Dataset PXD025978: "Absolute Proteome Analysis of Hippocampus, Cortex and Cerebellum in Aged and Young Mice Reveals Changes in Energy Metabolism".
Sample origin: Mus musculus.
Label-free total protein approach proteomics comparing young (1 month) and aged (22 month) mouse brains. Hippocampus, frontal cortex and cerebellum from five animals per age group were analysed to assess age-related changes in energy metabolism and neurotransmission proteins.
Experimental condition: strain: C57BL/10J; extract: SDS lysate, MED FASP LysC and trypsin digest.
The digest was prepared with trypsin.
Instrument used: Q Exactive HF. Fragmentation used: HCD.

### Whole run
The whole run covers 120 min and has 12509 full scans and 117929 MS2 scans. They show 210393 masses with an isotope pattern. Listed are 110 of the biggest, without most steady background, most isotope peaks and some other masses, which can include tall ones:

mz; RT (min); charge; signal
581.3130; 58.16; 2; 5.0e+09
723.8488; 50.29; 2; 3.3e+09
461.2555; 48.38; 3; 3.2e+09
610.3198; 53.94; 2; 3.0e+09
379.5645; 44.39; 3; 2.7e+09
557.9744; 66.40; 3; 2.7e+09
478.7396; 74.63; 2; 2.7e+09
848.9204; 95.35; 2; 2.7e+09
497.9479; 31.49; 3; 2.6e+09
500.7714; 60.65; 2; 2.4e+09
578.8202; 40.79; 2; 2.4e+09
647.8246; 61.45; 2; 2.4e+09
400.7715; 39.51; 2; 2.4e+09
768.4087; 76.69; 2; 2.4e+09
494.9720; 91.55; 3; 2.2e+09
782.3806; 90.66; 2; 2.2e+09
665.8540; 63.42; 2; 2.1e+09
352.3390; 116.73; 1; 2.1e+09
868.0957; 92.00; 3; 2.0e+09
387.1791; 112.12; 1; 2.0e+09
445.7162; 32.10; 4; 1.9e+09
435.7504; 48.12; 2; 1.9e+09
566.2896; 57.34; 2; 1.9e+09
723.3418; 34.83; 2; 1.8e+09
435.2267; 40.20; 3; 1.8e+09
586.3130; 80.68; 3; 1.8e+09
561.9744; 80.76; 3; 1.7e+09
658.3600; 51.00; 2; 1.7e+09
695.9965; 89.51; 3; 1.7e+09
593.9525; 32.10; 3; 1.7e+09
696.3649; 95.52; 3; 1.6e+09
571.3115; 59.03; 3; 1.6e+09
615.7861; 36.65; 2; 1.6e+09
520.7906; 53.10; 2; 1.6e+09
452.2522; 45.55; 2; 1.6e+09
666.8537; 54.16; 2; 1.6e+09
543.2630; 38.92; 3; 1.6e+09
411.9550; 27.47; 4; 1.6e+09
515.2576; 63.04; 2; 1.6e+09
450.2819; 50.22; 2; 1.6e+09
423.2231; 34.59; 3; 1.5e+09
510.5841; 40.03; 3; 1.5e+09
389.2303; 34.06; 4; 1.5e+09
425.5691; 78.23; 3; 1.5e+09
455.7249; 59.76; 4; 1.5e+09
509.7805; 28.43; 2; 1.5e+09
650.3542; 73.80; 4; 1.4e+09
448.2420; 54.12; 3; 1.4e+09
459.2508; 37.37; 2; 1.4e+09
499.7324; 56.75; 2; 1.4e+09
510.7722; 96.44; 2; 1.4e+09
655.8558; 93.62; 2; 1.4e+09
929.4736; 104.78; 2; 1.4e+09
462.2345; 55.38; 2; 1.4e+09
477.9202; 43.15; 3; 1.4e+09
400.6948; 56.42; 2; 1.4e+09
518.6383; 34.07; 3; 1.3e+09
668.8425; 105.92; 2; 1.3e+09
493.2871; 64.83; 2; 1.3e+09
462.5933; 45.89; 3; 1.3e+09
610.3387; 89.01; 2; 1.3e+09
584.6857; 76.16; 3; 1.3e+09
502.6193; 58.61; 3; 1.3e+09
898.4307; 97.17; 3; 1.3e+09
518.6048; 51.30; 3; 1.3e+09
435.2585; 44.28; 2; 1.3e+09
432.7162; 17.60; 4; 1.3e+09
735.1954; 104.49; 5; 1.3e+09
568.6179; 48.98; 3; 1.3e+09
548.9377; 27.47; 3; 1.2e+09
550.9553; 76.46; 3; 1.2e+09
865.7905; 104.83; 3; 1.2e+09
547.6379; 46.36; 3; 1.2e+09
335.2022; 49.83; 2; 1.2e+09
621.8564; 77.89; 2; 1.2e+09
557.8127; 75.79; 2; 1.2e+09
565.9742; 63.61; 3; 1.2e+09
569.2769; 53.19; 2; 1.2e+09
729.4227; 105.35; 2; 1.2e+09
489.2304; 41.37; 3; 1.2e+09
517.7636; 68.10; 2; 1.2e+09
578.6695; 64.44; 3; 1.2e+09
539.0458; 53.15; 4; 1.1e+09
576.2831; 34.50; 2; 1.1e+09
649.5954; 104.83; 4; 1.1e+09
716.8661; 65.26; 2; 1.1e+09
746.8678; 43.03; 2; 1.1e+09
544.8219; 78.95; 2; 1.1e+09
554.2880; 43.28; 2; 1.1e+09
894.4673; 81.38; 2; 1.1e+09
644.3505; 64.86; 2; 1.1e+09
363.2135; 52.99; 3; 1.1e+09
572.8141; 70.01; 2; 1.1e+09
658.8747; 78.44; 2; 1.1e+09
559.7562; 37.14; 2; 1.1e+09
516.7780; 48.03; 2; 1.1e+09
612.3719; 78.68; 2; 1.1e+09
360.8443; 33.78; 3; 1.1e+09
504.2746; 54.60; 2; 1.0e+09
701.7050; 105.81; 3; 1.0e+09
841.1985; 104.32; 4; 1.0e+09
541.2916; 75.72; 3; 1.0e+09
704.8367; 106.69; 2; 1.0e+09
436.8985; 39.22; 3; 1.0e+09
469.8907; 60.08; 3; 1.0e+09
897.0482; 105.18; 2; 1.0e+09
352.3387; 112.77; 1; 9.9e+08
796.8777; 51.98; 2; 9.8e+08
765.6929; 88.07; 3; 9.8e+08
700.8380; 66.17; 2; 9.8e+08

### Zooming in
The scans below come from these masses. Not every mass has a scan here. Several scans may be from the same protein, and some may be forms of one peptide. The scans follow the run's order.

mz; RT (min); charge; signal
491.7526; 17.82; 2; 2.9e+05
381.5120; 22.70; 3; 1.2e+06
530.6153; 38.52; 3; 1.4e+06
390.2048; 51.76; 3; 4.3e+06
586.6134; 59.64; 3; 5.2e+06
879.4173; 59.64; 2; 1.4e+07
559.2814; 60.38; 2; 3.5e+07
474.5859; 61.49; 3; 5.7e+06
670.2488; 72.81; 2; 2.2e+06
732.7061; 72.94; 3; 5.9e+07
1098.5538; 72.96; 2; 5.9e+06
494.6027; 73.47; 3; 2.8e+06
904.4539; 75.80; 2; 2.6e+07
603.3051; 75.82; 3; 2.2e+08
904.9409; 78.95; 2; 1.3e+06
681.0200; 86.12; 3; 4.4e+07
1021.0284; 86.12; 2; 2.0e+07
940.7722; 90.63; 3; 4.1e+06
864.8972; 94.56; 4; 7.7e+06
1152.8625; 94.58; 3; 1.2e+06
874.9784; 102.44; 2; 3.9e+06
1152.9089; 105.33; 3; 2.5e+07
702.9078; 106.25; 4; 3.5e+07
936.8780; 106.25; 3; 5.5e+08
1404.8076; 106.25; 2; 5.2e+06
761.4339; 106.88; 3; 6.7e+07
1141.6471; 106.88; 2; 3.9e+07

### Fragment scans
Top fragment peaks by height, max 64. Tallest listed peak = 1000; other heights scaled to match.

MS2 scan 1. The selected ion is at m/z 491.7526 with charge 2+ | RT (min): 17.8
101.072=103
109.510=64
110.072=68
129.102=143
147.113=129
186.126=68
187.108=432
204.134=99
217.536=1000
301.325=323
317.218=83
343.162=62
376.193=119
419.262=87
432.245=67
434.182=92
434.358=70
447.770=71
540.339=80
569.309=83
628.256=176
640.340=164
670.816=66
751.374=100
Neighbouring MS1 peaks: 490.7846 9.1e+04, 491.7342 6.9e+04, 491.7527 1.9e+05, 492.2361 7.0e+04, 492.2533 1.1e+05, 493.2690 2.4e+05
First choice: DVQAHDLGK
Match probability: 99%
From: 60 kDa heat shock protein, mitochondrial (Hspd1, P63038)
Labelled peaks: y1 = 147.113, y2 = 204.134, y3 = 317.218, y4 = 432.245, y5 = 569.309, y6 = 640.340, b3 = 343.162, y1-H2O = 129.102, y7-NH3 = 751.374, y7-NH3++ = 376.193, a2 = 187.108, immonium Q = 101.072, immonium H = 110.072

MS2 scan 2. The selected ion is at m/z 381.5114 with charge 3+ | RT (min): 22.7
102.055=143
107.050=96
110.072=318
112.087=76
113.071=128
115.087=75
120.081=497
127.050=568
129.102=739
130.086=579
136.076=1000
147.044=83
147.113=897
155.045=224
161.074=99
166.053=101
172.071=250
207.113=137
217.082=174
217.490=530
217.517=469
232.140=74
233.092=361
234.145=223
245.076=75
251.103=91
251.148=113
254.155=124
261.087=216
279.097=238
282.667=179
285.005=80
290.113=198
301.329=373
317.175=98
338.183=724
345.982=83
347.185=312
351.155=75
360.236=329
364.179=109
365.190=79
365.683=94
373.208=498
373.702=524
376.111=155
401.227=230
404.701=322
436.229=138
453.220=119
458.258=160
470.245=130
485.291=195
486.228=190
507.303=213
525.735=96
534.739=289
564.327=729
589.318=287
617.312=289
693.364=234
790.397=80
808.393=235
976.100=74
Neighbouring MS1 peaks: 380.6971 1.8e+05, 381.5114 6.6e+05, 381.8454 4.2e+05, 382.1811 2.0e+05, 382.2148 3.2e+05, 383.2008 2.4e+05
First choice: GNYDEGFGRK
Match probability: 99%
From: LIM domain-containing protein 2 (Limd2, Q8BGB5)
Labelled peaks: y1 = 147.113, y3 = 360.236, y4 = 507.303, y4++ = 254.155, y5 = 564.327, y5++ = 282.667, y6 = 693.364, y6++ = 347.185, y7 = 808.393, y7++ = 404.701, y8++ = 486.228, b2 = 172.071, y1-H2O = 129.102, y1-NH3 = 130.086, y6-H2O++ = 338.183, y9-NH3++ = 534.739, b2-NH3 = 155.045, internal-DE-CO = 217.082, internal-DE = 245.076, internal-YD-CO = 251.103, internal-YD = 279.097, immonium E = 102.055, immonium R-NH3 = 112.087, immonium F = 120.081, immonium Y = 136.076

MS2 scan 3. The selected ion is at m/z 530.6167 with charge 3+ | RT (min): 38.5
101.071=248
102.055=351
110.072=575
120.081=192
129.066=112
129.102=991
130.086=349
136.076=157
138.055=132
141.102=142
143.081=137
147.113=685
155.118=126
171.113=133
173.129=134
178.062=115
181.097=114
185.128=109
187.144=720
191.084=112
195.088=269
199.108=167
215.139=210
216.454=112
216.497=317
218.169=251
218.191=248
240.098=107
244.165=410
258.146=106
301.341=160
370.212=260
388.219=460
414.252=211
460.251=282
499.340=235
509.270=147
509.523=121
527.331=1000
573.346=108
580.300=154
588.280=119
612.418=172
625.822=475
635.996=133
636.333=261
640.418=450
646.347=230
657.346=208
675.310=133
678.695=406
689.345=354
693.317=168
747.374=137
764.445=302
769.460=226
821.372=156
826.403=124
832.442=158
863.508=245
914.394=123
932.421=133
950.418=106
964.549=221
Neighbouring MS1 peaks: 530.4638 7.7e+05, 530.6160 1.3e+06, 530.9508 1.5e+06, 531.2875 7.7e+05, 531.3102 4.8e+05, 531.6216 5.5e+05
First choice: GRTVIIEQSW(diox)GSPK
Match probability: 90%
From: 60 kDa heat shock protein, mitochondrial (Hspd1, P63038)
Labelled peaks: y1 = 147.113, y2 = 244.165, y4 = 388.219, y6 = 693.317, y7 = 821.372, y8 = 950.418, b4 = 414.252, b5 = 527.331, b6 = 640.418, b7 = 769.460, y1-H2O = 129.102, y1-NH3 = 130.086, y4-H2O = 370.212, y5-H2O = 588.280, y6-H2O = 675.310, y8-H2O = 932.421, a6 = 612.418, immonium Q = 101.071, immonium E = 102.055

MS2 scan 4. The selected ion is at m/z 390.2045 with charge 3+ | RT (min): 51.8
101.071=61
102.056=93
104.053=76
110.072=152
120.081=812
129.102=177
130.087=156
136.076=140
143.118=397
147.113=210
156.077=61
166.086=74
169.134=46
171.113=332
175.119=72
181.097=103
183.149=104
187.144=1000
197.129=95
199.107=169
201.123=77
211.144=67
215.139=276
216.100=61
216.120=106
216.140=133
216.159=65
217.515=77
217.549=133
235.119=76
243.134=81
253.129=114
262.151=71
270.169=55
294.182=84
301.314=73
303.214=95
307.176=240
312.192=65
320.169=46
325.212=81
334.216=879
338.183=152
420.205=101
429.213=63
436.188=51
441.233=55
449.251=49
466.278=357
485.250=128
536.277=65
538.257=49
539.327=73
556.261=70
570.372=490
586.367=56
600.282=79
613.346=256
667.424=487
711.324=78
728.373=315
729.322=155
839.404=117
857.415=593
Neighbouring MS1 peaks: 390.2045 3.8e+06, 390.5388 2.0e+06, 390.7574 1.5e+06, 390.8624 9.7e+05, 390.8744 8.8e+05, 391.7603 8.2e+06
First choice: PTIEDFYRK
Match probability: 99%
From: Ras-related protein Rap-2a (Rap2a, Q80ZJ1) (or a close relative)
Labelled peaks: y1 = 147.113, y2 = 303.214, y3 = 466.278, y4 = 613.346, y4++ = 307.176, y5 = 728.373, y6 = 857.415, y6++ = 429.213, y8++ = 536.277, b2 = 199.107, b3 = 312.192, b4 = 441.233, b5 = 556.261, y1-H2O = 129.102, y1-NH3 = 130.087, y3-NH3 = 449.251, y6-H2O = 839.404, y6-H2O++ = 420.205, b2-H2O = 181.097, b3-H2O = 294.182, a2 = 171.113, internal-TI-CO = 187.144, internal-TI-H2O = 197.129, internal-TI = 215.139, internal-IE = 243.134, internal-YR = 320.169, immonium E = 102.056, immonium F = 120.081, immonium Y = 136.076

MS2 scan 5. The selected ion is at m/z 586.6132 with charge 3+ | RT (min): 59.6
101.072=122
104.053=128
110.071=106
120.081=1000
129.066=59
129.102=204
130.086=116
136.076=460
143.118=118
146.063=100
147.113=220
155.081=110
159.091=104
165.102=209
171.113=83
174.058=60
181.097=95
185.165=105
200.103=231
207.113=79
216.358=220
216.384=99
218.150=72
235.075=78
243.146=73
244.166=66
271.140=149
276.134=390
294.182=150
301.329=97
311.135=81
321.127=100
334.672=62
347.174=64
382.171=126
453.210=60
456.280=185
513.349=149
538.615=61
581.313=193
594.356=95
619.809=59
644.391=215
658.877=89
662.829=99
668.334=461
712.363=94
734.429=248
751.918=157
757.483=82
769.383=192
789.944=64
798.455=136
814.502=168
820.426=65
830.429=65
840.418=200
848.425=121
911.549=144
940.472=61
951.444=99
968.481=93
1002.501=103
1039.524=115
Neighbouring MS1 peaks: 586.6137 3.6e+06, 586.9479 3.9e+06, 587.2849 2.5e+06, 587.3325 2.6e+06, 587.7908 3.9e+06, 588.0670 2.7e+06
First choice: (ac)-MFQAAGAAQATPSHEAK
Match probability: 99%
From: LIM domain-containing protein 2 (Limd2, Q8BGB5)
Labelled peaks: y1 = 147.113, y2 = 218.150, y6 = 668.334, y6++ = 334.672, y7 = 769.383, y8 = 840.418, y9 = 968.481, y10 = 1039.524, y13++ = 619.809, b1 = 174.058, b2 = 321.127, y1-H2O = 129.102, y1-NH3 = 130.086, y9-NH3 = 951.444, a1 = 146.063, internal-AAG = 200.103, internal-QAA = 271.140, internal-FQA = 347.174, immonium Q = 101.072, immonium M = 104.053, immonium H = 110.071, immonium F = 120.081
Probable co-eluting peptide: YQDRLATPGLMIRPK (3+), giving y2 = 244.166, y4 = 513.349, y5 = 644.391, y7 = 814.502, b7 = 848.425, y8 = 911.549, b9 = 1002.501

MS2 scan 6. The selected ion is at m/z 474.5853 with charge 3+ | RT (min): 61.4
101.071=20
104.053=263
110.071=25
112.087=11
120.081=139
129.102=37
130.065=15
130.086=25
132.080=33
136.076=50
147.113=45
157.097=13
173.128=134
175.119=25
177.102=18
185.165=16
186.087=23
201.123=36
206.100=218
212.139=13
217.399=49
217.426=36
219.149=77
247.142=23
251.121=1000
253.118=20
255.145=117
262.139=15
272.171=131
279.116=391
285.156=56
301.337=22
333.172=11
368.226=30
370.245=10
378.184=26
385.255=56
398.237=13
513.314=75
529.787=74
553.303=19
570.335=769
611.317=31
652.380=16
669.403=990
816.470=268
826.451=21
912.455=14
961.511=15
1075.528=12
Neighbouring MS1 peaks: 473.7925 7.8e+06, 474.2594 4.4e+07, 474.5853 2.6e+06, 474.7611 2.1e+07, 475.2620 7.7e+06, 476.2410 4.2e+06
First choice: TVYPMERLVADK
Match probability: 90%
From: LIM domain-containing protein 2 (Limd2, Q8BGB5)
Labelled peaks: y1 = 147.113, y2 = 262.139, y8 = 961.511, y9++ = 529.787, y10++ = 611.317, b2 = 201.123, y1-H2O = 129.102, y1-NH3 = 130.086, a2 = 173.128, immonium M = 104.053, immonium R-NH3 = 112.087, immonium Y = 136.076

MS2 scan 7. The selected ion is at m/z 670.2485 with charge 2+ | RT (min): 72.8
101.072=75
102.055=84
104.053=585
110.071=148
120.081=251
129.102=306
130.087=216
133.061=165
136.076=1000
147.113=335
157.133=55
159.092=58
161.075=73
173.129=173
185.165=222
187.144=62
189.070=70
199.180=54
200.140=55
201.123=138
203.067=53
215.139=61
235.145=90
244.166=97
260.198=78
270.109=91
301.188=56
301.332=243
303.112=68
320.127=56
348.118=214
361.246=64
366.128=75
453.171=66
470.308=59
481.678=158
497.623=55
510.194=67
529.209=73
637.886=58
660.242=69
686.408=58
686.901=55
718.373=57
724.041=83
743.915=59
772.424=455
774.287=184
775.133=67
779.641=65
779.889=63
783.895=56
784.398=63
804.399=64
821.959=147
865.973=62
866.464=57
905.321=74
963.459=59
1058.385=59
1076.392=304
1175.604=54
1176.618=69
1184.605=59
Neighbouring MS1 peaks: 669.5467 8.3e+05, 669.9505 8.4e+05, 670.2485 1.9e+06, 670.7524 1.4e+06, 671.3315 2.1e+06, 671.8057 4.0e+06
First choice: DPGMGAMGGMGGGMGG
Match probability: 90%
From: 60 kDa heat shock protein, mitochondrial (Hspd1, P63038)
Labelled peaks: y2 = 133.061, b3 = 270.109, b6 = 529.209, b7 = 660.242, b9 = 774.287, b10 = 905.321, b13 = 1076.392, y4-H2O = 303.112, b13-H2O = 1058.385, immonium M = 104.053

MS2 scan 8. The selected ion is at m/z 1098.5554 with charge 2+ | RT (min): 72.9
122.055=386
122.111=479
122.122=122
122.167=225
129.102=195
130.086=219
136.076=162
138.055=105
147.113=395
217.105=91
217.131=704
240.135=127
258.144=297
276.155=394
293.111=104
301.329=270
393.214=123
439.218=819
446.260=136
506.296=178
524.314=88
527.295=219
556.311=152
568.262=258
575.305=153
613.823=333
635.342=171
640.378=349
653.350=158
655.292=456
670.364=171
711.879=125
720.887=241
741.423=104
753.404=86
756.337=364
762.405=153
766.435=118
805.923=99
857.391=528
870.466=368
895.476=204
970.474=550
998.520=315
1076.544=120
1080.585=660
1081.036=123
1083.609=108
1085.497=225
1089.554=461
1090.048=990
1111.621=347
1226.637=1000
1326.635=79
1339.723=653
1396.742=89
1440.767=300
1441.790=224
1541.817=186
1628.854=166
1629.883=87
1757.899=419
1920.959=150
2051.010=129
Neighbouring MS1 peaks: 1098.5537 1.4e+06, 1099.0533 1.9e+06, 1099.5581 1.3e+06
First choice: RIQEITEQLDITTSEYEK
Match probability: 99%
From: 60 kDa heat shock protein, mitochondrial (Hspd1, P63038)
Labelled peaks: y1 = 147.113, y2 = 276.155, y3 = 439.218, y4 = 568.262, y5 = 655.292, y6 = 756.337, y7 = 857.391, y8 = 970.474, y9 = 1085.497, y11 = 1326.635, b4 = 527.295, b5 = 640.378, b6 = 741.423, b7 = 870.466, b8 = 998.520, b9 = 1111.621, b9++ = 556.311, b10 = 1226.637, b10++ = 613.823, b11 = 1339.723, b11++ = 670.364, b12 = 1440.767, b12++ = 720.887, b13 = 1541.817, b14 = 1628.854, b15 = 1757.899, b16 = 1920.959, y1-H2O = 129.102, y1-NH3 = 130.086, y2-H2O = 258.144, b12-H2O++ = 711.879, b13-H2O++ = 762.405, b14-H2O++ = 805.923, a9 = 1083.609, precursor-H2O++ = 1089.554, precursor-NH3++ = 1090.048, internal-EY = 293.111, immonium Y = 136.076

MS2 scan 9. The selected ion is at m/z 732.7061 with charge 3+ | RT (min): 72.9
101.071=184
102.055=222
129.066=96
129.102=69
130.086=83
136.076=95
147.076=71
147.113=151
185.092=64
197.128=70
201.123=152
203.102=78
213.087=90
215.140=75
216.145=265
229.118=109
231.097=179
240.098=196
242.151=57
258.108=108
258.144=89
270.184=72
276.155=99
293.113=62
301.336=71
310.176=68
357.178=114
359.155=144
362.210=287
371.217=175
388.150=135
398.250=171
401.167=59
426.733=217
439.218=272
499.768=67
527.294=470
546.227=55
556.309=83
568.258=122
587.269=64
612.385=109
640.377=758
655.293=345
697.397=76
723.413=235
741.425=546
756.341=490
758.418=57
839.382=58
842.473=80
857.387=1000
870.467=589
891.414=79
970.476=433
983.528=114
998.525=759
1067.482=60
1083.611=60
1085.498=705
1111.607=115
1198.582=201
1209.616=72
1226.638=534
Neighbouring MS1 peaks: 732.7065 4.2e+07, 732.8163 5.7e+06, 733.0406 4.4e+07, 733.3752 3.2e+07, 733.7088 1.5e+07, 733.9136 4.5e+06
The same neutral mass as scan 8, at another charge and at about the same time. The peaks in common include that scan's y2, y3, y4, y5, y6, y7, y8 and y9.
First choice: RIQEITEQLDITTSEYEK
Match probability: 99%
From: 60 kDa heat shock protein, mitochondrial (Hspd1, P63038)
Labelled peaks: y1 = 147.113, y2 = 276.155, y3 = 439.218, y4 = 568.258, y5 = 655.293, y6 = 756.341, y7 = 857.387, y8 = 970.476, y9 = 1085.498, y10 = 1198.582, b3 = 398.250, b4 = 527.294, b5 = 640.377, b6 = 741.425, b6++ = 371.217, b7 = 870.467, b8 = 998.525, b8++ = 499.768, b9 = 1111.607, b9++ = 556.309, b10 = 1226.638, y1-H2O = 129.102, y1-NH3 = 130.086, y2-H2O = 258.144, y7-H2O = 839.382, y9-H2O = 1067.482, y15-NH3++ = 891.414, b6-H2O = 723.413, b6-H2O++ = 362.210, b7-H2O++ = 426.733, b10-NH3 = 1209.616, a5 = 612.385, a7 = 842.473, a9 = 1083.611, internal-TT-H2O = 185.092, internal-IT-H2O = 197.128, internal-LD-CO = 201.123, internal-TT = 203.102, internal-TE-H2O = 213.087, internal-IT = 215.140, internal-LD = 229.118, internal-TE = 231.097, internal-QE-H2O = 240.098, internal-IQ = 242.151, internal-QE = 258.108, internal-EY = 293.113, internal-QLD = 357.178, internal-TEQ = 359.155, immonium Q = 101.071, immonium E = 102.055, immonium Y = 136.076

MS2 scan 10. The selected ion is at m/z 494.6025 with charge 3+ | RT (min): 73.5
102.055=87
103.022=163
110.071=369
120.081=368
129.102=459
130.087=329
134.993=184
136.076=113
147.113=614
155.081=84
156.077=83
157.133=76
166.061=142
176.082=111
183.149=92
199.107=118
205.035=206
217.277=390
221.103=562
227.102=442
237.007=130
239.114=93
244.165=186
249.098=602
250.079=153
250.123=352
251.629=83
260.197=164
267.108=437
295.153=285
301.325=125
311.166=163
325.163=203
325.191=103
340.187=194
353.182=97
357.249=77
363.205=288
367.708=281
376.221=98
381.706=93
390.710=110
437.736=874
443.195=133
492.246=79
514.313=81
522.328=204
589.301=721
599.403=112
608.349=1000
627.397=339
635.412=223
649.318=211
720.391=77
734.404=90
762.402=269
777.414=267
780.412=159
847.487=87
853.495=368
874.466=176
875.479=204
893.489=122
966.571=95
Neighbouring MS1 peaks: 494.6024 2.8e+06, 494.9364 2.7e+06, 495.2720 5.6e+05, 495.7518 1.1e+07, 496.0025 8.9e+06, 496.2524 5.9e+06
First choice: EHPRFLIPELCK
Match probability: 99%
From: Methylthioribulose-1-phosphate dehydratase (Apip, Q9WVQ5)
Labelled peaks: y1 = 147.113, y2 = 250.123, y3 = 363.205, y4 = 492.246, y5 = 589.301, y5++ = 295.153, y10++ = 608.349, b2 = 267.108, b6 = 780.412, b6++ = 390.710, b7 = 893.489, y1-H2O = 129.102, y1-NH3 = 130.087, b2-H2O = 249.098, b4-H2O++ = 251.629, b5-H2O = 649.318, b5-H2O++ = 325.163, b6-H2O = 762.402, b6-H2O++ = 381.706, b7-H2O = 875.479, a1 = 102.055, a2 = 239.114, internal-PE-CO = 199.107, internal-PE = 227.102, internal-IPE = 340.187, internal-PELC = 443.195, internal-PRFL = 514.313, internal-PRFLI = 627.397, immonium H = 110.071, immonium F = 120.081

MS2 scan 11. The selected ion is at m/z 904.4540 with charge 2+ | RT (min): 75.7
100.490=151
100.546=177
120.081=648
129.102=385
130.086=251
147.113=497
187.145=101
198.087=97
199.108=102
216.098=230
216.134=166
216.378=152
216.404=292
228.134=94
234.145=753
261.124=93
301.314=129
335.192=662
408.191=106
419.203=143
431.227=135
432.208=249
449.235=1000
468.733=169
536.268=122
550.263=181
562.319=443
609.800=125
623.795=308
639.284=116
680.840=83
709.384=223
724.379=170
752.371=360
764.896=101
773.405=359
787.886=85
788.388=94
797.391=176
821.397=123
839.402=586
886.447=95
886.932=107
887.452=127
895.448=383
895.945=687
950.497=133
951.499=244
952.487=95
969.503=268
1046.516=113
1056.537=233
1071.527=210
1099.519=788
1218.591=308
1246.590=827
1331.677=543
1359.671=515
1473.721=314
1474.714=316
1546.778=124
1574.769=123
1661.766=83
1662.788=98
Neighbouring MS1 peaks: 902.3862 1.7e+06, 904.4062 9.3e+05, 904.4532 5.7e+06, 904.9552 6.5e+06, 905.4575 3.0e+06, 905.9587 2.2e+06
First choice: FDRGYISPYFINTSK
Match probability: 99%
From: 60 kDa heat shock protein, mitochondrial (Hspd1, P63038)
Labelled peaks: y1 = 147.113, y2 = 234.145, y3 = 335.192, y4 = 449.235, y5 = 562.319, y6 = 709.384, y8 = 969.503, y9 = 1056.537, y13++ = 773.405, b3 = 419.203, b5 = 639.284, b6 = 752.371, b7 = 839.402, b8++ = 468.733, b9 = 1099.519, b9++ = 550.263, b10 = 1246.590, b10++ = 623.795, b11 = 1359.671, b12 = 1473.721, b13 = 1574.769, b13++ = 787.886, y1-H2O = 129.102, y1-NH3 = 130.086, y2-H2O = 216.134, y4-H2O = 431.227, y4-NH3 = 432.208, y8-H2O = 951.499, y13-NH3++ = 764.896, b7-H2O = 821.397, a6 = 724.379, a9 = 1071.527, a10 = 1218.591, a11 = 1331.677, precursor-H2O++ = 895.448, precursor-NH3++ = 895.945, internal-NT-H2O = 198.087, internal-NT = 216.098, internal-IN = 228.134, internal-PY = 261.124, internal-PYF = 408.191, immonium F = 120.081, b13++ M+1 = 788.388, b12 M+1 = 1474.714

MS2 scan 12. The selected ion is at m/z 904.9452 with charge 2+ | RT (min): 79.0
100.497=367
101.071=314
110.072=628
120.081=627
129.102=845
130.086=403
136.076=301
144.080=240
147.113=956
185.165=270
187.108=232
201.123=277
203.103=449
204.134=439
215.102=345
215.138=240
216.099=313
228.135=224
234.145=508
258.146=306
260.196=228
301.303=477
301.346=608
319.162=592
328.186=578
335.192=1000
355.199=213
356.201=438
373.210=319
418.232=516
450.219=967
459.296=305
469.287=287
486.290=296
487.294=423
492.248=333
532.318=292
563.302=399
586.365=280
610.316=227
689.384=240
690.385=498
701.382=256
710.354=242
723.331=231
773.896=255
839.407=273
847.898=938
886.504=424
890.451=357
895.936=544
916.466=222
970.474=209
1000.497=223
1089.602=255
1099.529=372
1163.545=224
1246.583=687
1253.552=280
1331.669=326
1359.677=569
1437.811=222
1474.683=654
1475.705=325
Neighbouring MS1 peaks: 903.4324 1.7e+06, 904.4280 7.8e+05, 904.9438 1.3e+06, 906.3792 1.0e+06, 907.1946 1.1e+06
Relative to scan 11, the neutral mass is about 0.98 Da heavier. The peaks in common include that scan's b7, b9, b10, b11, y1, y2 and y3. Moved by the same mass, divided by the ion's charge: that scan's b12 to 1474.683, y4 to 450.219, y5 to 563.302, y8 to 970.474, y13++ to 773.896.
First choice: FDRGYISPYFIN(deam)TSK
Match probability: 99%
From: 60 kDa heat shock protein, mitochondrial (Hspd1, P63038)
Labelled peaks: y1 = 147.113, y2 = 234.145, y3 = 335.192, y4 = 450.219, y5 = 563.302, y8 = 970.474, y13++ = 773.896, b7 = 839.407, b9 = 1099.529, b10 = 1246.583, b11 = 1359.677, b12 = 1474.683, y1-H2O = 129.102, y1-NH3 = 130.086, a11 = 1331.669, precursor-H2O++ = 895.936, immonium F = 120.081, immonium Y = 136.076

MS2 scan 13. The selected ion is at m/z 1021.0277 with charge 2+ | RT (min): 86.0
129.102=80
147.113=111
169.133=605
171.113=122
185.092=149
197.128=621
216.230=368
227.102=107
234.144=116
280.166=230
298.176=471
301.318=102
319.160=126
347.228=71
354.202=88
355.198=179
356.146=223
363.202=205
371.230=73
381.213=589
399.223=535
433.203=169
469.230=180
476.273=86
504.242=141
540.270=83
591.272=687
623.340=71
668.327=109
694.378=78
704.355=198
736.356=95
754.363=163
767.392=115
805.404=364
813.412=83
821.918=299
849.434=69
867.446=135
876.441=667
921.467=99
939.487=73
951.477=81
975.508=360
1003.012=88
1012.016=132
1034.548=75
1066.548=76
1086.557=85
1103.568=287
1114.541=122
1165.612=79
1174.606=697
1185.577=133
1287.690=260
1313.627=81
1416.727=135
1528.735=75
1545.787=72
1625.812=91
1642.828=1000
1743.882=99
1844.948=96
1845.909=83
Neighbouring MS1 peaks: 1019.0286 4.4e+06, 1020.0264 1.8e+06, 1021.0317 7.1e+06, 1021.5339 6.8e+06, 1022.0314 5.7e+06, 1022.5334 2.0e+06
First choice: PVTTPEEIAQVATISANGDK
Match probability: 99%
From: 60 kDa heat shock protein, mitochondrial (Hspd1, P63038)
Labelled peaks: y1 = 147.113, y3 = 319.160, y4 = 433.203, y5 = 504.242, y6 = 591.272, y7 = 704.355, y8 = 805.404, y9 = 876.441, y10 = 975.508, y11 = 1103.568, y12 = 1174.606, y13 = 1287.690, y14 = 1416.727, y15 = 1545.787, y16 = 1642.828, y16++ = 821.918, y17 = 1743.882, b2 = 197.128, b3 = 298.176, b4 = 399.223, b7 = 754.363, b8 = 867.446, b10 = 1066.548, b11 = 1165.612, y1-H2O = 129.102, y15-NH3 = 1528.735, y16-NH3 = 1625.812, y16-NH3++ = 813.412, b3-H2O = 280.166, b4-H2O = 381.213, b7-H2O = 736.356, b8-H2O = 849.434, a2 = 169.133, a4 = 371.230, precursor-H2O++ = 1012.016, internal-VA = 171.113, internal-PE = 227.102, internal-PEE = 356.146, internal-PEEI = 469.230, internal-PEEIA = 540.270, internal-PEEIAQ = 668.327

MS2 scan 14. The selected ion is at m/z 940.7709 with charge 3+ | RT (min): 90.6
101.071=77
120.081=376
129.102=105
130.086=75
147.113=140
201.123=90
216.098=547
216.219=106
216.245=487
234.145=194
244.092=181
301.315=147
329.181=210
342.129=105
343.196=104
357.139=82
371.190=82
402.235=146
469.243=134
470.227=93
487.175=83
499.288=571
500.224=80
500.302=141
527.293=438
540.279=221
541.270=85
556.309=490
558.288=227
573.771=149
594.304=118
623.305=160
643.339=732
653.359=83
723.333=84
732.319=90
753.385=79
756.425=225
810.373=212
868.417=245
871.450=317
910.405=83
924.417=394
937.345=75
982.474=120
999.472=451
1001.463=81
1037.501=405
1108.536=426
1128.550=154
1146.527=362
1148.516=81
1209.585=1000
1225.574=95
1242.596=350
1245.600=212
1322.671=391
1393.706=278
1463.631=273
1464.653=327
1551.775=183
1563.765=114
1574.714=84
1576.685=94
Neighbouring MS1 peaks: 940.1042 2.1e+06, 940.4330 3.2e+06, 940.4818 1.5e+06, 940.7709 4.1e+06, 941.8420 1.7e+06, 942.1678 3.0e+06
First choice: ERIQPEDMFVCDINEQDISGPPASK at M+2
Match probability: 98%
From: Methylthioribulose-1-phosphate dehydratase (Apip, Q9WVQ5)
Labelled peaks: y1 = 147.113, y2 = 234.145, y4 = 402.235, y5 = 499.288, y6 = 556.309, y7 = 643.339, y8 = 756.425, y9 = 871.450, y11 = 1128.550, y12 = 1242.596, b4 = 527.293, b6 = 753.385, b7 = 868.417, b9 = 1146.527, b9++ = 573.771, b10 = 1245.600, b10++ = 623.305, b12 = 1463.631, b12++ = 732.319, b15++ = 910.405, y1-H2O = 129.102, y1-NH3 = 130.086, y12-NH3 = 1225.574, internal-IS = 201.123, internal-NE-CO = 216.098, internal-NE = 244.092, internal-PED = 342.129, internal-NEQD = 487.175, immonium Q = 101.071, immonium F = 120.081

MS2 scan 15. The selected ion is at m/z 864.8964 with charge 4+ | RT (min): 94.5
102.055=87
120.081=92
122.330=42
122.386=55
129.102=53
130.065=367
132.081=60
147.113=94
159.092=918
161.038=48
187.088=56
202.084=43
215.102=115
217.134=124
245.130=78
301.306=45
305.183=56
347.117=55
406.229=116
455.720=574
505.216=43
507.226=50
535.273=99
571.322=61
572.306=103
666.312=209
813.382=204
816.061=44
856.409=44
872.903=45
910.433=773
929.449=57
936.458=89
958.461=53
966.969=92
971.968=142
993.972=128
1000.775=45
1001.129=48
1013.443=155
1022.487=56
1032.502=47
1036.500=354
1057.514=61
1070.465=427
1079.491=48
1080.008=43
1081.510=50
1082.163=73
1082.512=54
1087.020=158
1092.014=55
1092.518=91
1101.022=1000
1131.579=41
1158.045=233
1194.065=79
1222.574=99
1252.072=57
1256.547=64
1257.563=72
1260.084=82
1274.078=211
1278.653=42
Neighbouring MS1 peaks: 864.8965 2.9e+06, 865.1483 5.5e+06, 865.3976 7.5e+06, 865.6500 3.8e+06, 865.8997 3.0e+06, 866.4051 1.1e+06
First choice: VDLESEREVSSNEGRALAEEWGCPFMETSAK
Match probability: 99%
From: Ras-related protein Rap-2a (Rap2a, Q80ZJ1)
Labelled peaks: y1 = 147.113, y3 = 305.183, y4 = 406.229, y5 = 535.273, y6 = 666.312, y7 = 813.382, y8 = 910.433, y8++ = 455.720, y9 = 1013.443, y9++ = 507.226, y10 = 1070.465, y11 = 1256.547, b2 = 215.102, b9 = 1057.514, b17++ = 936.458, b18++ = 971.968, b19++ = 1036.500, b20++ = 1101.022, b21++ = 1194.065, b22++ = 1222.574, b23++ = 1274.078, y1-H2O = 129.102, b20-H2O++ = 1092.014, b20-NH3++ = 1092.518, internal-GC = 161.038, internal-SN = 202.084, internal-PF-CO = 217.134, internal-PF = 245.130, internal-WGC = 347.117, internal-PFME = 505.216, immonium E = 102.055, immonium F = 120.081, immonium W = 159.092

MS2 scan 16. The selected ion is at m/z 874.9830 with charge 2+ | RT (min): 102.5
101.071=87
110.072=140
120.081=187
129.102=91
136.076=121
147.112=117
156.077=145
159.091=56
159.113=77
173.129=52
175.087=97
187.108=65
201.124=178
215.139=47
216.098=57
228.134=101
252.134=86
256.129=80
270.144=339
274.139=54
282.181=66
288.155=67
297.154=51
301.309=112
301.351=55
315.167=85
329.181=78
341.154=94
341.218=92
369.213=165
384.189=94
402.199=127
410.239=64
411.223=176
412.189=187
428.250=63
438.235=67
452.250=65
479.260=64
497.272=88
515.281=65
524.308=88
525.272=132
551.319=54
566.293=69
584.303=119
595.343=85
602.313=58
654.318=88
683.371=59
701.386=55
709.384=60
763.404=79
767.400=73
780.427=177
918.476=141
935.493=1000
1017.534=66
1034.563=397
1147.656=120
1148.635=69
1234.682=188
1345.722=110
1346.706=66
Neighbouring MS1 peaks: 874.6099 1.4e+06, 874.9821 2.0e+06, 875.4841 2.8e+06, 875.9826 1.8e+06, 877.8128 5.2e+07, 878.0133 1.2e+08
First choice: ISSVQSIVPALEIANAH
Match probability: 99%
From: 60 kDa heat shock protein, mitochondrial (Hspd1, P63038)
Labelled peaks: y1 = 156.077, y3 = 341.154, y4 = 412.189, y5 = 525.272, y6 = 654.318, y7 = 767.400, y9 = 935.493, y10 = 1034.563, y11 = 1147.656, y12 = 1234.682, b2 = 201.124, b3 = 288.155, b5 = 515.281, b6 = 602.313, y9-NH3 = 918.476, y10-NH3 = 1017.534, y13-NH3 = 1345.722, b3-H2O = 270.144, b4-H2O = 369.213, b5-H2O = 497.272, b6-H2O = 584.303, a2 = 173.129, internal-SV-CO = 159.113, internal-SV = 187.108, internal-QS = 216.098, internal-VQ = 228.134, internal-SSV-H2O = 256.129, internal-SSV = 274.139, internal-PAL = 282.181, internal-SVQ-H2O = 297.154, internal-SVQ = 315.167, internal-QSI = 329.181, internal-SSVQ = 402.199, internal-PALE = 411.223, internal-VQSI = 428.250, internal-PALEI = 524.308, internal-PALEIA = 595.343, immonium Q = 101.071, immonium H = 110.072

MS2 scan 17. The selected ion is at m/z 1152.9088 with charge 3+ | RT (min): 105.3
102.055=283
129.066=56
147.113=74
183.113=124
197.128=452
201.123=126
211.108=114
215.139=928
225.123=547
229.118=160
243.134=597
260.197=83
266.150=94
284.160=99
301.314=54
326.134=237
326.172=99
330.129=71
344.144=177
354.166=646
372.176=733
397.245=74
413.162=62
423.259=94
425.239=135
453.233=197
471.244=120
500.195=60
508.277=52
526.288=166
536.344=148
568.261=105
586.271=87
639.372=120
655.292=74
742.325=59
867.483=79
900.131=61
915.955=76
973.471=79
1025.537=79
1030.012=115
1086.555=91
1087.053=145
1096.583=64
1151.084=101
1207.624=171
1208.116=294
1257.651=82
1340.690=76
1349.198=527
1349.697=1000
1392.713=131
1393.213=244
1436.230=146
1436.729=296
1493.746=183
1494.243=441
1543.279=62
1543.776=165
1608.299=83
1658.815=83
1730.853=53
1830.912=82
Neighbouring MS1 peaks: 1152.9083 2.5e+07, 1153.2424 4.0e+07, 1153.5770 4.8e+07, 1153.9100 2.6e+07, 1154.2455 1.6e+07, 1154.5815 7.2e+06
First choice: EIEVDSSPSVLEILDTAGTEQFASMRDLYIK
Match probability: 99%
From: Ras-related protein Rap-2a (Rap2a, Q80ZJ1) (or a close relative)
Labelled peaks: y1 = 147.113, y2 = 260.197, y3 = 423.259, y4 = 536.344, y8 = 1025.537, y9 = 1096.583, y14 = 1658.815, y16 = 1830.912, y16++ = 915.955, y17++ = 973.471, y18++ = 1030.012, y19++ = 1086.555, y20++ = 1151.084, y21++ = 1207.624, y24++ = 1349.198, y25++ = 1392.713, y26++ = 1436.230, y27++ = 1493.746, y28++ = 1543.279, b2 = 243.134, b3 = 372.176, b4 = 471.244, b5 = 586.271, y24-NH3++ = 1340.690, b2-H2O = 225.123, b3-H2O = 354.166, b4-H2O = 453.233, b5-H2O = 568.261, b6-H2O = 655.292, b7-H2O = 742.325, a1 = 102.055, a2 = 215.139, internal-AG = 129.066, internal-EV-CO = 201.123, internal-EV-H2O = 211.108, internal-EV = 229.118, internal-PSV-H2O = 266.150, internal-PSV = 284.160, internal-EVD-H2O = 326.134, internal-EVD = 344.144, internal-PSVL = 397.245, internal-PSVLE = 526.288, internal-PSVLEI = 639.372, y19++ M+1 = 1087.053, y21++ M+1 = 1208.116, y24++ M+1 = 1349.697, y25++ M+1 = 1393.213, y26++ M+1 = 1436.729, y27++ M+1 = 1494.243, y28++ M+1 = 1543.776

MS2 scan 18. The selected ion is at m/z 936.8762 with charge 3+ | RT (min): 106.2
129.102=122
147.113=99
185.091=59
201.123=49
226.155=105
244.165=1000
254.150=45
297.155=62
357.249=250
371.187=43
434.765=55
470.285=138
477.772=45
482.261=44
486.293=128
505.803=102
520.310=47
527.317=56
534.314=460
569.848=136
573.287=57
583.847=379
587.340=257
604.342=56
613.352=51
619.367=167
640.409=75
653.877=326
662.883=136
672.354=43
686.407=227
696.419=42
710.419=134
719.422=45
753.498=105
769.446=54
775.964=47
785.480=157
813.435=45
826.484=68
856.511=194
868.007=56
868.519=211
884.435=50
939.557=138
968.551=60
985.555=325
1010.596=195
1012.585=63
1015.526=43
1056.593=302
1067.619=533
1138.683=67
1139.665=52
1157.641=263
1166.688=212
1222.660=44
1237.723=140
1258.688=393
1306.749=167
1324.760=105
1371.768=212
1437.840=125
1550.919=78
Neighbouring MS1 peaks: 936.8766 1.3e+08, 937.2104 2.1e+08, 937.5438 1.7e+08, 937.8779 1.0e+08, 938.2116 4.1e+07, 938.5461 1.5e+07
First choice: VVRTALLDAAGVASLLTTAEAVVTEIPK
Match probability: 99%
From: 60 kDa heat shock protein, mitochondrial (Hspd1, P63038)
Labelled peaks: y1 = 147.113, y2 = 244.165, y3 = 357.249, y4 = 486.293, y5 = 587.340, y6 = 686.407, y7 = 785.480, y8 = 856.511, y9 = 985.555, y10 = 1056.593, y11 = 1157.641, y12 = 1258.688, y13 = 1371.768, b6 = 640.409, b7 = 753.498, b8 = 868.519, b8++ = 434.765, b9 = 939.557, b9++ = 470.285, b10 = 1010.596, b10++ = 505.803, b11 = 1067.619, b11++ = 534.314, b12 = 1166.688, b12++ = 583.847, b13 = 1237.723, b13++ = 619.367, b14 = 1324.760, b14++ = 662.883, b15 = 1437.840, b15++ = 719.422, b16 = 1550.919, b16++ = 775.964, b17++ = 826.484, y1-H2O = 129.102, y2-H2O = 226.155, b14-H2O = 1306.749, b14-H2O++ = 653.877, b15-H2O++ = 710.419, b18-H2O++ = 868.007, internal-SL = 201.123

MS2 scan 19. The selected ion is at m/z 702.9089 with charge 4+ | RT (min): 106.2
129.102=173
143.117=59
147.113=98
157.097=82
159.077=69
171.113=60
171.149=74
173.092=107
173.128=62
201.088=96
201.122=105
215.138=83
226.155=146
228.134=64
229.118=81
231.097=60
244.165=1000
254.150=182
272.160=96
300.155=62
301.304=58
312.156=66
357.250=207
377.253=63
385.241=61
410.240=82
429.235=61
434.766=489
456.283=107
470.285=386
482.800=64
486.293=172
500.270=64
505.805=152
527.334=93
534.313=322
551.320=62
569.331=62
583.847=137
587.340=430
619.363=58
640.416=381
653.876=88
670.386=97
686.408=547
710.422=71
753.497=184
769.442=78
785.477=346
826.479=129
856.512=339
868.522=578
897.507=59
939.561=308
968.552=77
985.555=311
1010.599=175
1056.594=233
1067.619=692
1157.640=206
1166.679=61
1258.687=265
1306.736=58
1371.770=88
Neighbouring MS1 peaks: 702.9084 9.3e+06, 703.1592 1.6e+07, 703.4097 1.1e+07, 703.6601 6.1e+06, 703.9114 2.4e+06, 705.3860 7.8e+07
Same neutral mass as scan 18, at another charge and at about the same time. The peaks in common include that scan's y6, y7, y8, y9, y10, y11, y12 and y13.
First choice: VVRTALLDAAGVASLLTTAEAVVTEIPK
Match probability: 99%
From: 60 kDa heat shock protein, mitochondrial (Hspd1, P63038)
Labelled peaks: y1 = 147.113, y2 = 244.165, y3 = 357.250, y4 = 486.293, y5 = 587.340, y6 = 686.408, y7 = 785.477, y8 = 856.512, y9 = 985.555, y10 = 1056.594, y11 = 1157.640, y12 = 1258.687, y13 = 1371.770, b5 = 527.334, b6 = 640.416, b7 = 753.497, b7++ = 377.253, b8 = 868.522, b8++ = 434.766, b9 = 939.561, b9++ = 470.285, b10 = 1010.599, b10++ = 505.805, b11 = 1067.619, b11++ = 534.313, b12 = 1166.679, b12++ = 583.847, b13++ = 619.363, y1-H2O = 129.102, y2-H2O = 226.155, y5-H2O = 569.331, b14-H2O = 1306.736, b14-H2O++ = 653.876, b15-H2O++ = 710.422, a2 = 171.149, internal-VA-CO = 143.117, internal-GV = 157.097, internal-AS = 159.077, internal-VA = 171.113, internal-TA = 173.092, internal-SL-CO = 173.128, internal-AE = 201.088, internal-SL = 201.122, internal-LT = 215.138, internal-AGV = 228.134, internal-LD = 229.118, internal-TE = 231.097, internal-ASL-H2O = 254.150, internal-ASL = 272.160, internal-LDA = 300.155, internal-VVTE = 429.235

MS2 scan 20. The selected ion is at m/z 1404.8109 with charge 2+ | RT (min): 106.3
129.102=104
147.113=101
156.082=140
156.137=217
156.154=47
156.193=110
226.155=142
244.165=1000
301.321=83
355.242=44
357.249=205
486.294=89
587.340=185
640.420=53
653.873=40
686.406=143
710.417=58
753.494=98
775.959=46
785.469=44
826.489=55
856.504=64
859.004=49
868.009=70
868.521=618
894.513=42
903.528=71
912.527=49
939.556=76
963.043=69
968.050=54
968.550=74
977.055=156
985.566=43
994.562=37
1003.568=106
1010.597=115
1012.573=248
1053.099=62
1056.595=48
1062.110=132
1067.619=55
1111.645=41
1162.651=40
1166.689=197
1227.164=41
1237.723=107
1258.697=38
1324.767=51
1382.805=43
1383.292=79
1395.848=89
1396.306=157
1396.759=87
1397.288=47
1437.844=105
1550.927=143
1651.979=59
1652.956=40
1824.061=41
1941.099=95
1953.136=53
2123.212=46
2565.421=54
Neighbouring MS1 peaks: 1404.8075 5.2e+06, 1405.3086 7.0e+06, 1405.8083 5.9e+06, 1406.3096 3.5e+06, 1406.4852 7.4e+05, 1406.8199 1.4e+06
The same neutral mass as scan 18, at another charge and at about the same time. Recurring here: scan 18's y4, y5, y6, y7, y8, y9, y10 and y12.
First choice: VVRTALLDAAGVASLLTTAEAVVTEIPK
Match probability: 99%
From: 60 kDa heat shock protein, mitochondrial (Hspd1, P63038)
Labelled peaks: y1 = 147.113, y2 = 244.165, y3 = 357.249, y4 = 486.294, y5 = 587.340, y6 = 686.406, y7 = 785.469, y8 = 856.504, y9 = 985.566, y10 = 1056.595, y12 = 1258.697, y20 = 1941.099, b3 = 355.242, b6 = 640.420, b7 = 753.494, b8 = 868.521, b9 = 939.556, b10 = 1010.597, b11 = 1067.619, b12 = 1166.689, b13 = 1237.723, b14 = 1324.767, b15 = 1437.844, b16 = 1550.927, b16++ = 775.959, b17 = 1651.979, b17++ = 826.489, b19 = 1824.061, b19++ = 912.527, b20 = 1953.136, b20++ = 977.055, b21++ = 1012.573, b22 = 2123.212, b22++ = 1062.110, b23++ = 1111.645, b26 = 2565.421, y1-H2O = 129.102, y2-H2O = 226.155, b14-H2O++ = 653.873, b15-H2O++ = 710.417, b18-H2O++ = 868.009, b19-H2O++ = 903.528, b20-H2O++ = 968.050, b20-NH3++ = 968.550, b21-H2O++ = 1003.568, b22-H2O++ = 1053.099, precursor-NH3++ = 1396.306

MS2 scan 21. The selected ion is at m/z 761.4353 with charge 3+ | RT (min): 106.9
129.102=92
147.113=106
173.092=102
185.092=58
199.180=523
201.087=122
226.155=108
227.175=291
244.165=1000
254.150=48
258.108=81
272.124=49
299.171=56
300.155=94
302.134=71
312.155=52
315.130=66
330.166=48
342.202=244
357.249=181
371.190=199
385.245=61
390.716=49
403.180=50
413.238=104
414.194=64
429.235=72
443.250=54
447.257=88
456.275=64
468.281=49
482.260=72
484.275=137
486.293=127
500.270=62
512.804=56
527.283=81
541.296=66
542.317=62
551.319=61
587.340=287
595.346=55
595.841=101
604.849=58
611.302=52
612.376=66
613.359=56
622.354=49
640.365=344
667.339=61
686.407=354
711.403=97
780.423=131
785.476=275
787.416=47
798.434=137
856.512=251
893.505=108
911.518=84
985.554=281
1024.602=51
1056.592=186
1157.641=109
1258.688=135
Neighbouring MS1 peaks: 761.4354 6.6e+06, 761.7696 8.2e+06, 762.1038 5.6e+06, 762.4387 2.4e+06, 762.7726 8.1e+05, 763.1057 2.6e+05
Relative to scan 19, the neutral mass is about 526.32 Da lighter. The peaks in common include that scan's y5, y6, y7, y8, y9, y10, y11 and y12. Moved by the same mass: scan 19's b7 to 227.175 (b2 here), b8 to 342.202 (b3 here), b9 to 413.238 (b4 here), b10 to 484.275 (b5 here), b11 to 541.296 (b6 here).
First choice: LLDAAGVASLLTTAEAVVTEIPK
Match probability: 99%
From: 60 kDa heat shock protein, mitochondrial (Hspd1, P63038)
Labelled peaks: y1 = 147.113, y2 = 244.165, y3 = 357.249, y4 = 486.293, y5 = 587.340, y6 = 686.407, y7 = 785.476, y8 = 856.512, y9 = 985.554, y10 = 1056.592, y11 = 1157.641, y12 = 1258.688, b2 = 227.175, b3 = 342.202, b4 = 413.238, b5 = 484.275, b6 = 541.296, b7 = 640.365, b8 = 711.403, b9 = 798.434, b10 = 911.518, b11 = 1024.602, y1-H2O = 129.102, y2-H2O = 226.155, y4-H2O = 468.281, b7-H2O = 622.354, b9-H2O = 780.423, b10-H2O = 893.505, a2 = 199.180, a4 = 385.245, internal-TA = 173.092, internal-AE = 201.087, internal-DAA = 258.108, internal-AEA = 272.124, internal-AAGV = 299.171, internal-LDA = 300.155, internal-TAE = 302.134, internal-VTE-H2O = 312.155, internal-DAAG = 315.130, internal-VTE = 330.166, internal-LDAA = 371.190, internal-TTAE = 403.180, internal-VVTE = 429.235, internal-VTEI = 443.250

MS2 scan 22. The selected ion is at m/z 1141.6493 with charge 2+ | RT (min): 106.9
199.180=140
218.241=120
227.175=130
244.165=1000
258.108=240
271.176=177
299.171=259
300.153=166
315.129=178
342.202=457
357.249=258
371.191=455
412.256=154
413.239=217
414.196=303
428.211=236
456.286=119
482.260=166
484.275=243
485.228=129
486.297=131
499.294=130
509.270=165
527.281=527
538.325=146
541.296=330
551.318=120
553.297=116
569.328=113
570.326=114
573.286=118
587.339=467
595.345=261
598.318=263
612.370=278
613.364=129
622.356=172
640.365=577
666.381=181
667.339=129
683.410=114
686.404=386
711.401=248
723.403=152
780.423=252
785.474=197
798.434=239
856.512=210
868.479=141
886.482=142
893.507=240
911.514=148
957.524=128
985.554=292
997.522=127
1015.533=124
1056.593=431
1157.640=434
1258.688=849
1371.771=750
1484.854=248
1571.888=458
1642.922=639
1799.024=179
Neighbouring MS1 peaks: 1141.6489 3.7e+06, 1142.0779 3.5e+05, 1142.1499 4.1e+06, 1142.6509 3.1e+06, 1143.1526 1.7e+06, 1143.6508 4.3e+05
Same neutral mass as scan 21, in a different charge state and at about the same time. Recurring here: that scan's y5, y6, y7, y8, y9, y10, y11 and y12.
First choice: LLDAAGVASLLTTAEAVVTEIPK
Match probability: 99%
From: 60 kDa heat shock protein, mitochondrial (Hspd1, P63038)
Labelled peaks: y2 = 244.165, y3 = 357.249, y4 = 486.297, y5 = 587.339, y6 = 686.404, y7 = 785.474, y8 = 856.512, y9 = 985.554, y10 = 1056.593, y11 = 1157.640, y12 = 1258.688, y13 = 1371.771, y14 = 1484.854, y15 = 1571.888, y16 = 1642.922, y18 = 1799.024, b2 = 227.175, b3 = 342.202, b4 = 413.239, b5 = 484.275, b6 = 541.296, b7 = 640.365, b8 = 711.401, b9 = 798.434, b10 = 911.514, y5-H2O = 569.328, b7-H2O = 622.356, b9-H2O = 780.423, b10-H2O = 893.507, a2 = 199.180, a7 = 612.370, a8 = 683.410, internal-DAA = 258.108, internal-AAGV = 299.171, internal-LDA = 300.153, internal-DAAG = 315.129, internal-LDAA = 371.191

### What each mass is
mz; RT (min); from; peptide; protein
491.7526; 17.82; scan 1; DVQAHDLGK; Hspd1
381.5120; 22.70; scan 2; GNYDEGFGRK; Limd2
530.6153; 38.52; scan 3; GRTVIIEQSW(diox)GSPK; Hspd1
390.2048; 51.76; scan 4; PTIEDFYRK; Rap2a (or a close relative)
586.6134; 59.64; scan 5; (ac)-MFQAAGAAQATPSHEAK; Limd2
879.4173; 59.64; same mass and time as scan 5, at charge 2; (ac)-MFQAAGAAQATPSHEAK; Limd2
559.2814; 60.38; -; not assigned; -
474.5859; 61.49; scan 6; TVYPMERLVADK; Limd2
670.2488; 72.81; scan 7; DPGMGAMGGMGGGMGG; Hspd1
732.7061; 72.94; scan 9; RIQEITEQLDITTSEYEK; Hspd1
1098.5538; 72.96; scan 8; RIQEITEQLDITTSEYEK; Hspd1
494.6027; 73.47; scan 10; EHPRFLIPELCK; Apip
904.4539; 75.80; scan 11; FDRGYISPYFINTSK; Hspd1
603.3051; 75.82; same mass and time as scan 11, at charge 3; FDRGYISPYFINTSK; Hspd1
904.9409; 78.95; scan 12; FDRGYISPYFIN(deam)TSK; Hspd1
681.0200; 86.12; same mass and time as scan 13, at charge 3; PVTTPEEIAQVATISANGDK; Hspd1
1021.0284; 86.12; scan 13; PVTTPEEIAQVATISANGDK; Hspd1
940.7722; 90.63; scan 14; ERIQPEDMFVCDINEQDISGPPASK at M+2; Apip
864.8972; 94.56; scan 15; VDLESEREVSSNEGRALAEEWGCPFMETSAK; Rap2a
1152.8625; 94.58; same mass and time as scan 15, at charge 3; VDLESEREVSSNEGRALAEEWGCPFMETSAK; Rap2a
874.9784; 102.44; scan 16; ISSVQSIVPALEIANAH; Hspd1
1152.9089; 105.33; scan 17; EIEVDSSPSVLEILDTAGTEQFASMRDLYIK; Rap2a (or a close relative)
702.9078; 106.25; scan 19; VVRTALLDAAGVASLLTTAEAVVTEIPK; Hspd1
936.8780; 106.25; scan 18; VVRTALLDAAGVASLLTTAEAVVTEIPK; Hspd1
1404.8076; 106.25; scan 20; VVRTALLDAAGVASLLTTAEAVVTEIPK; Hspd1
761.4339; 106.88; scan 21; LLDAAGVASLLTTAEAVVTEIPK; Hspd1
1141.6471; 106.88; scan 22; LLDAAGVASLLTTAEAVVTEIPK; Hspd1

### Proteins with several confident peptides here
- Scans 1, 3, 7, 8, 9, 11, 12, 13, 16, 18, 19, 20, 21 and 22: 9 peptides of 60 kDa heat shock protein, mitochondrial (Hspd1, P63038). These scans cover residues 59-72, 161-180, 219-233, 251-267, 336-344, 370-387, 524-551 and 555-570 of its 573 residues.
- Scans 2, 5 and 6: 3 peptides of LIM domain-containing protein 2 (Limd2, Q8BGB5). These scans cover residues 1-17, 47-58 and 101-110 of its 128 residues.
- Scans 4, 15 and 17: 3 peptides of Ras-related protein Rap-2a (Rap2a, Q80ZJ1). These scans cover residues 34-73 and 118-148 of its 183 residues. 2 of the peptides could also come from a close relative.
- Scans 10 and 14: 2 peptides of Methylthioribulose-1-phosphate dehydratase (Apip, Q9WVQ5). These scans cover residues 21-32 and 65-89 of its 241 residues.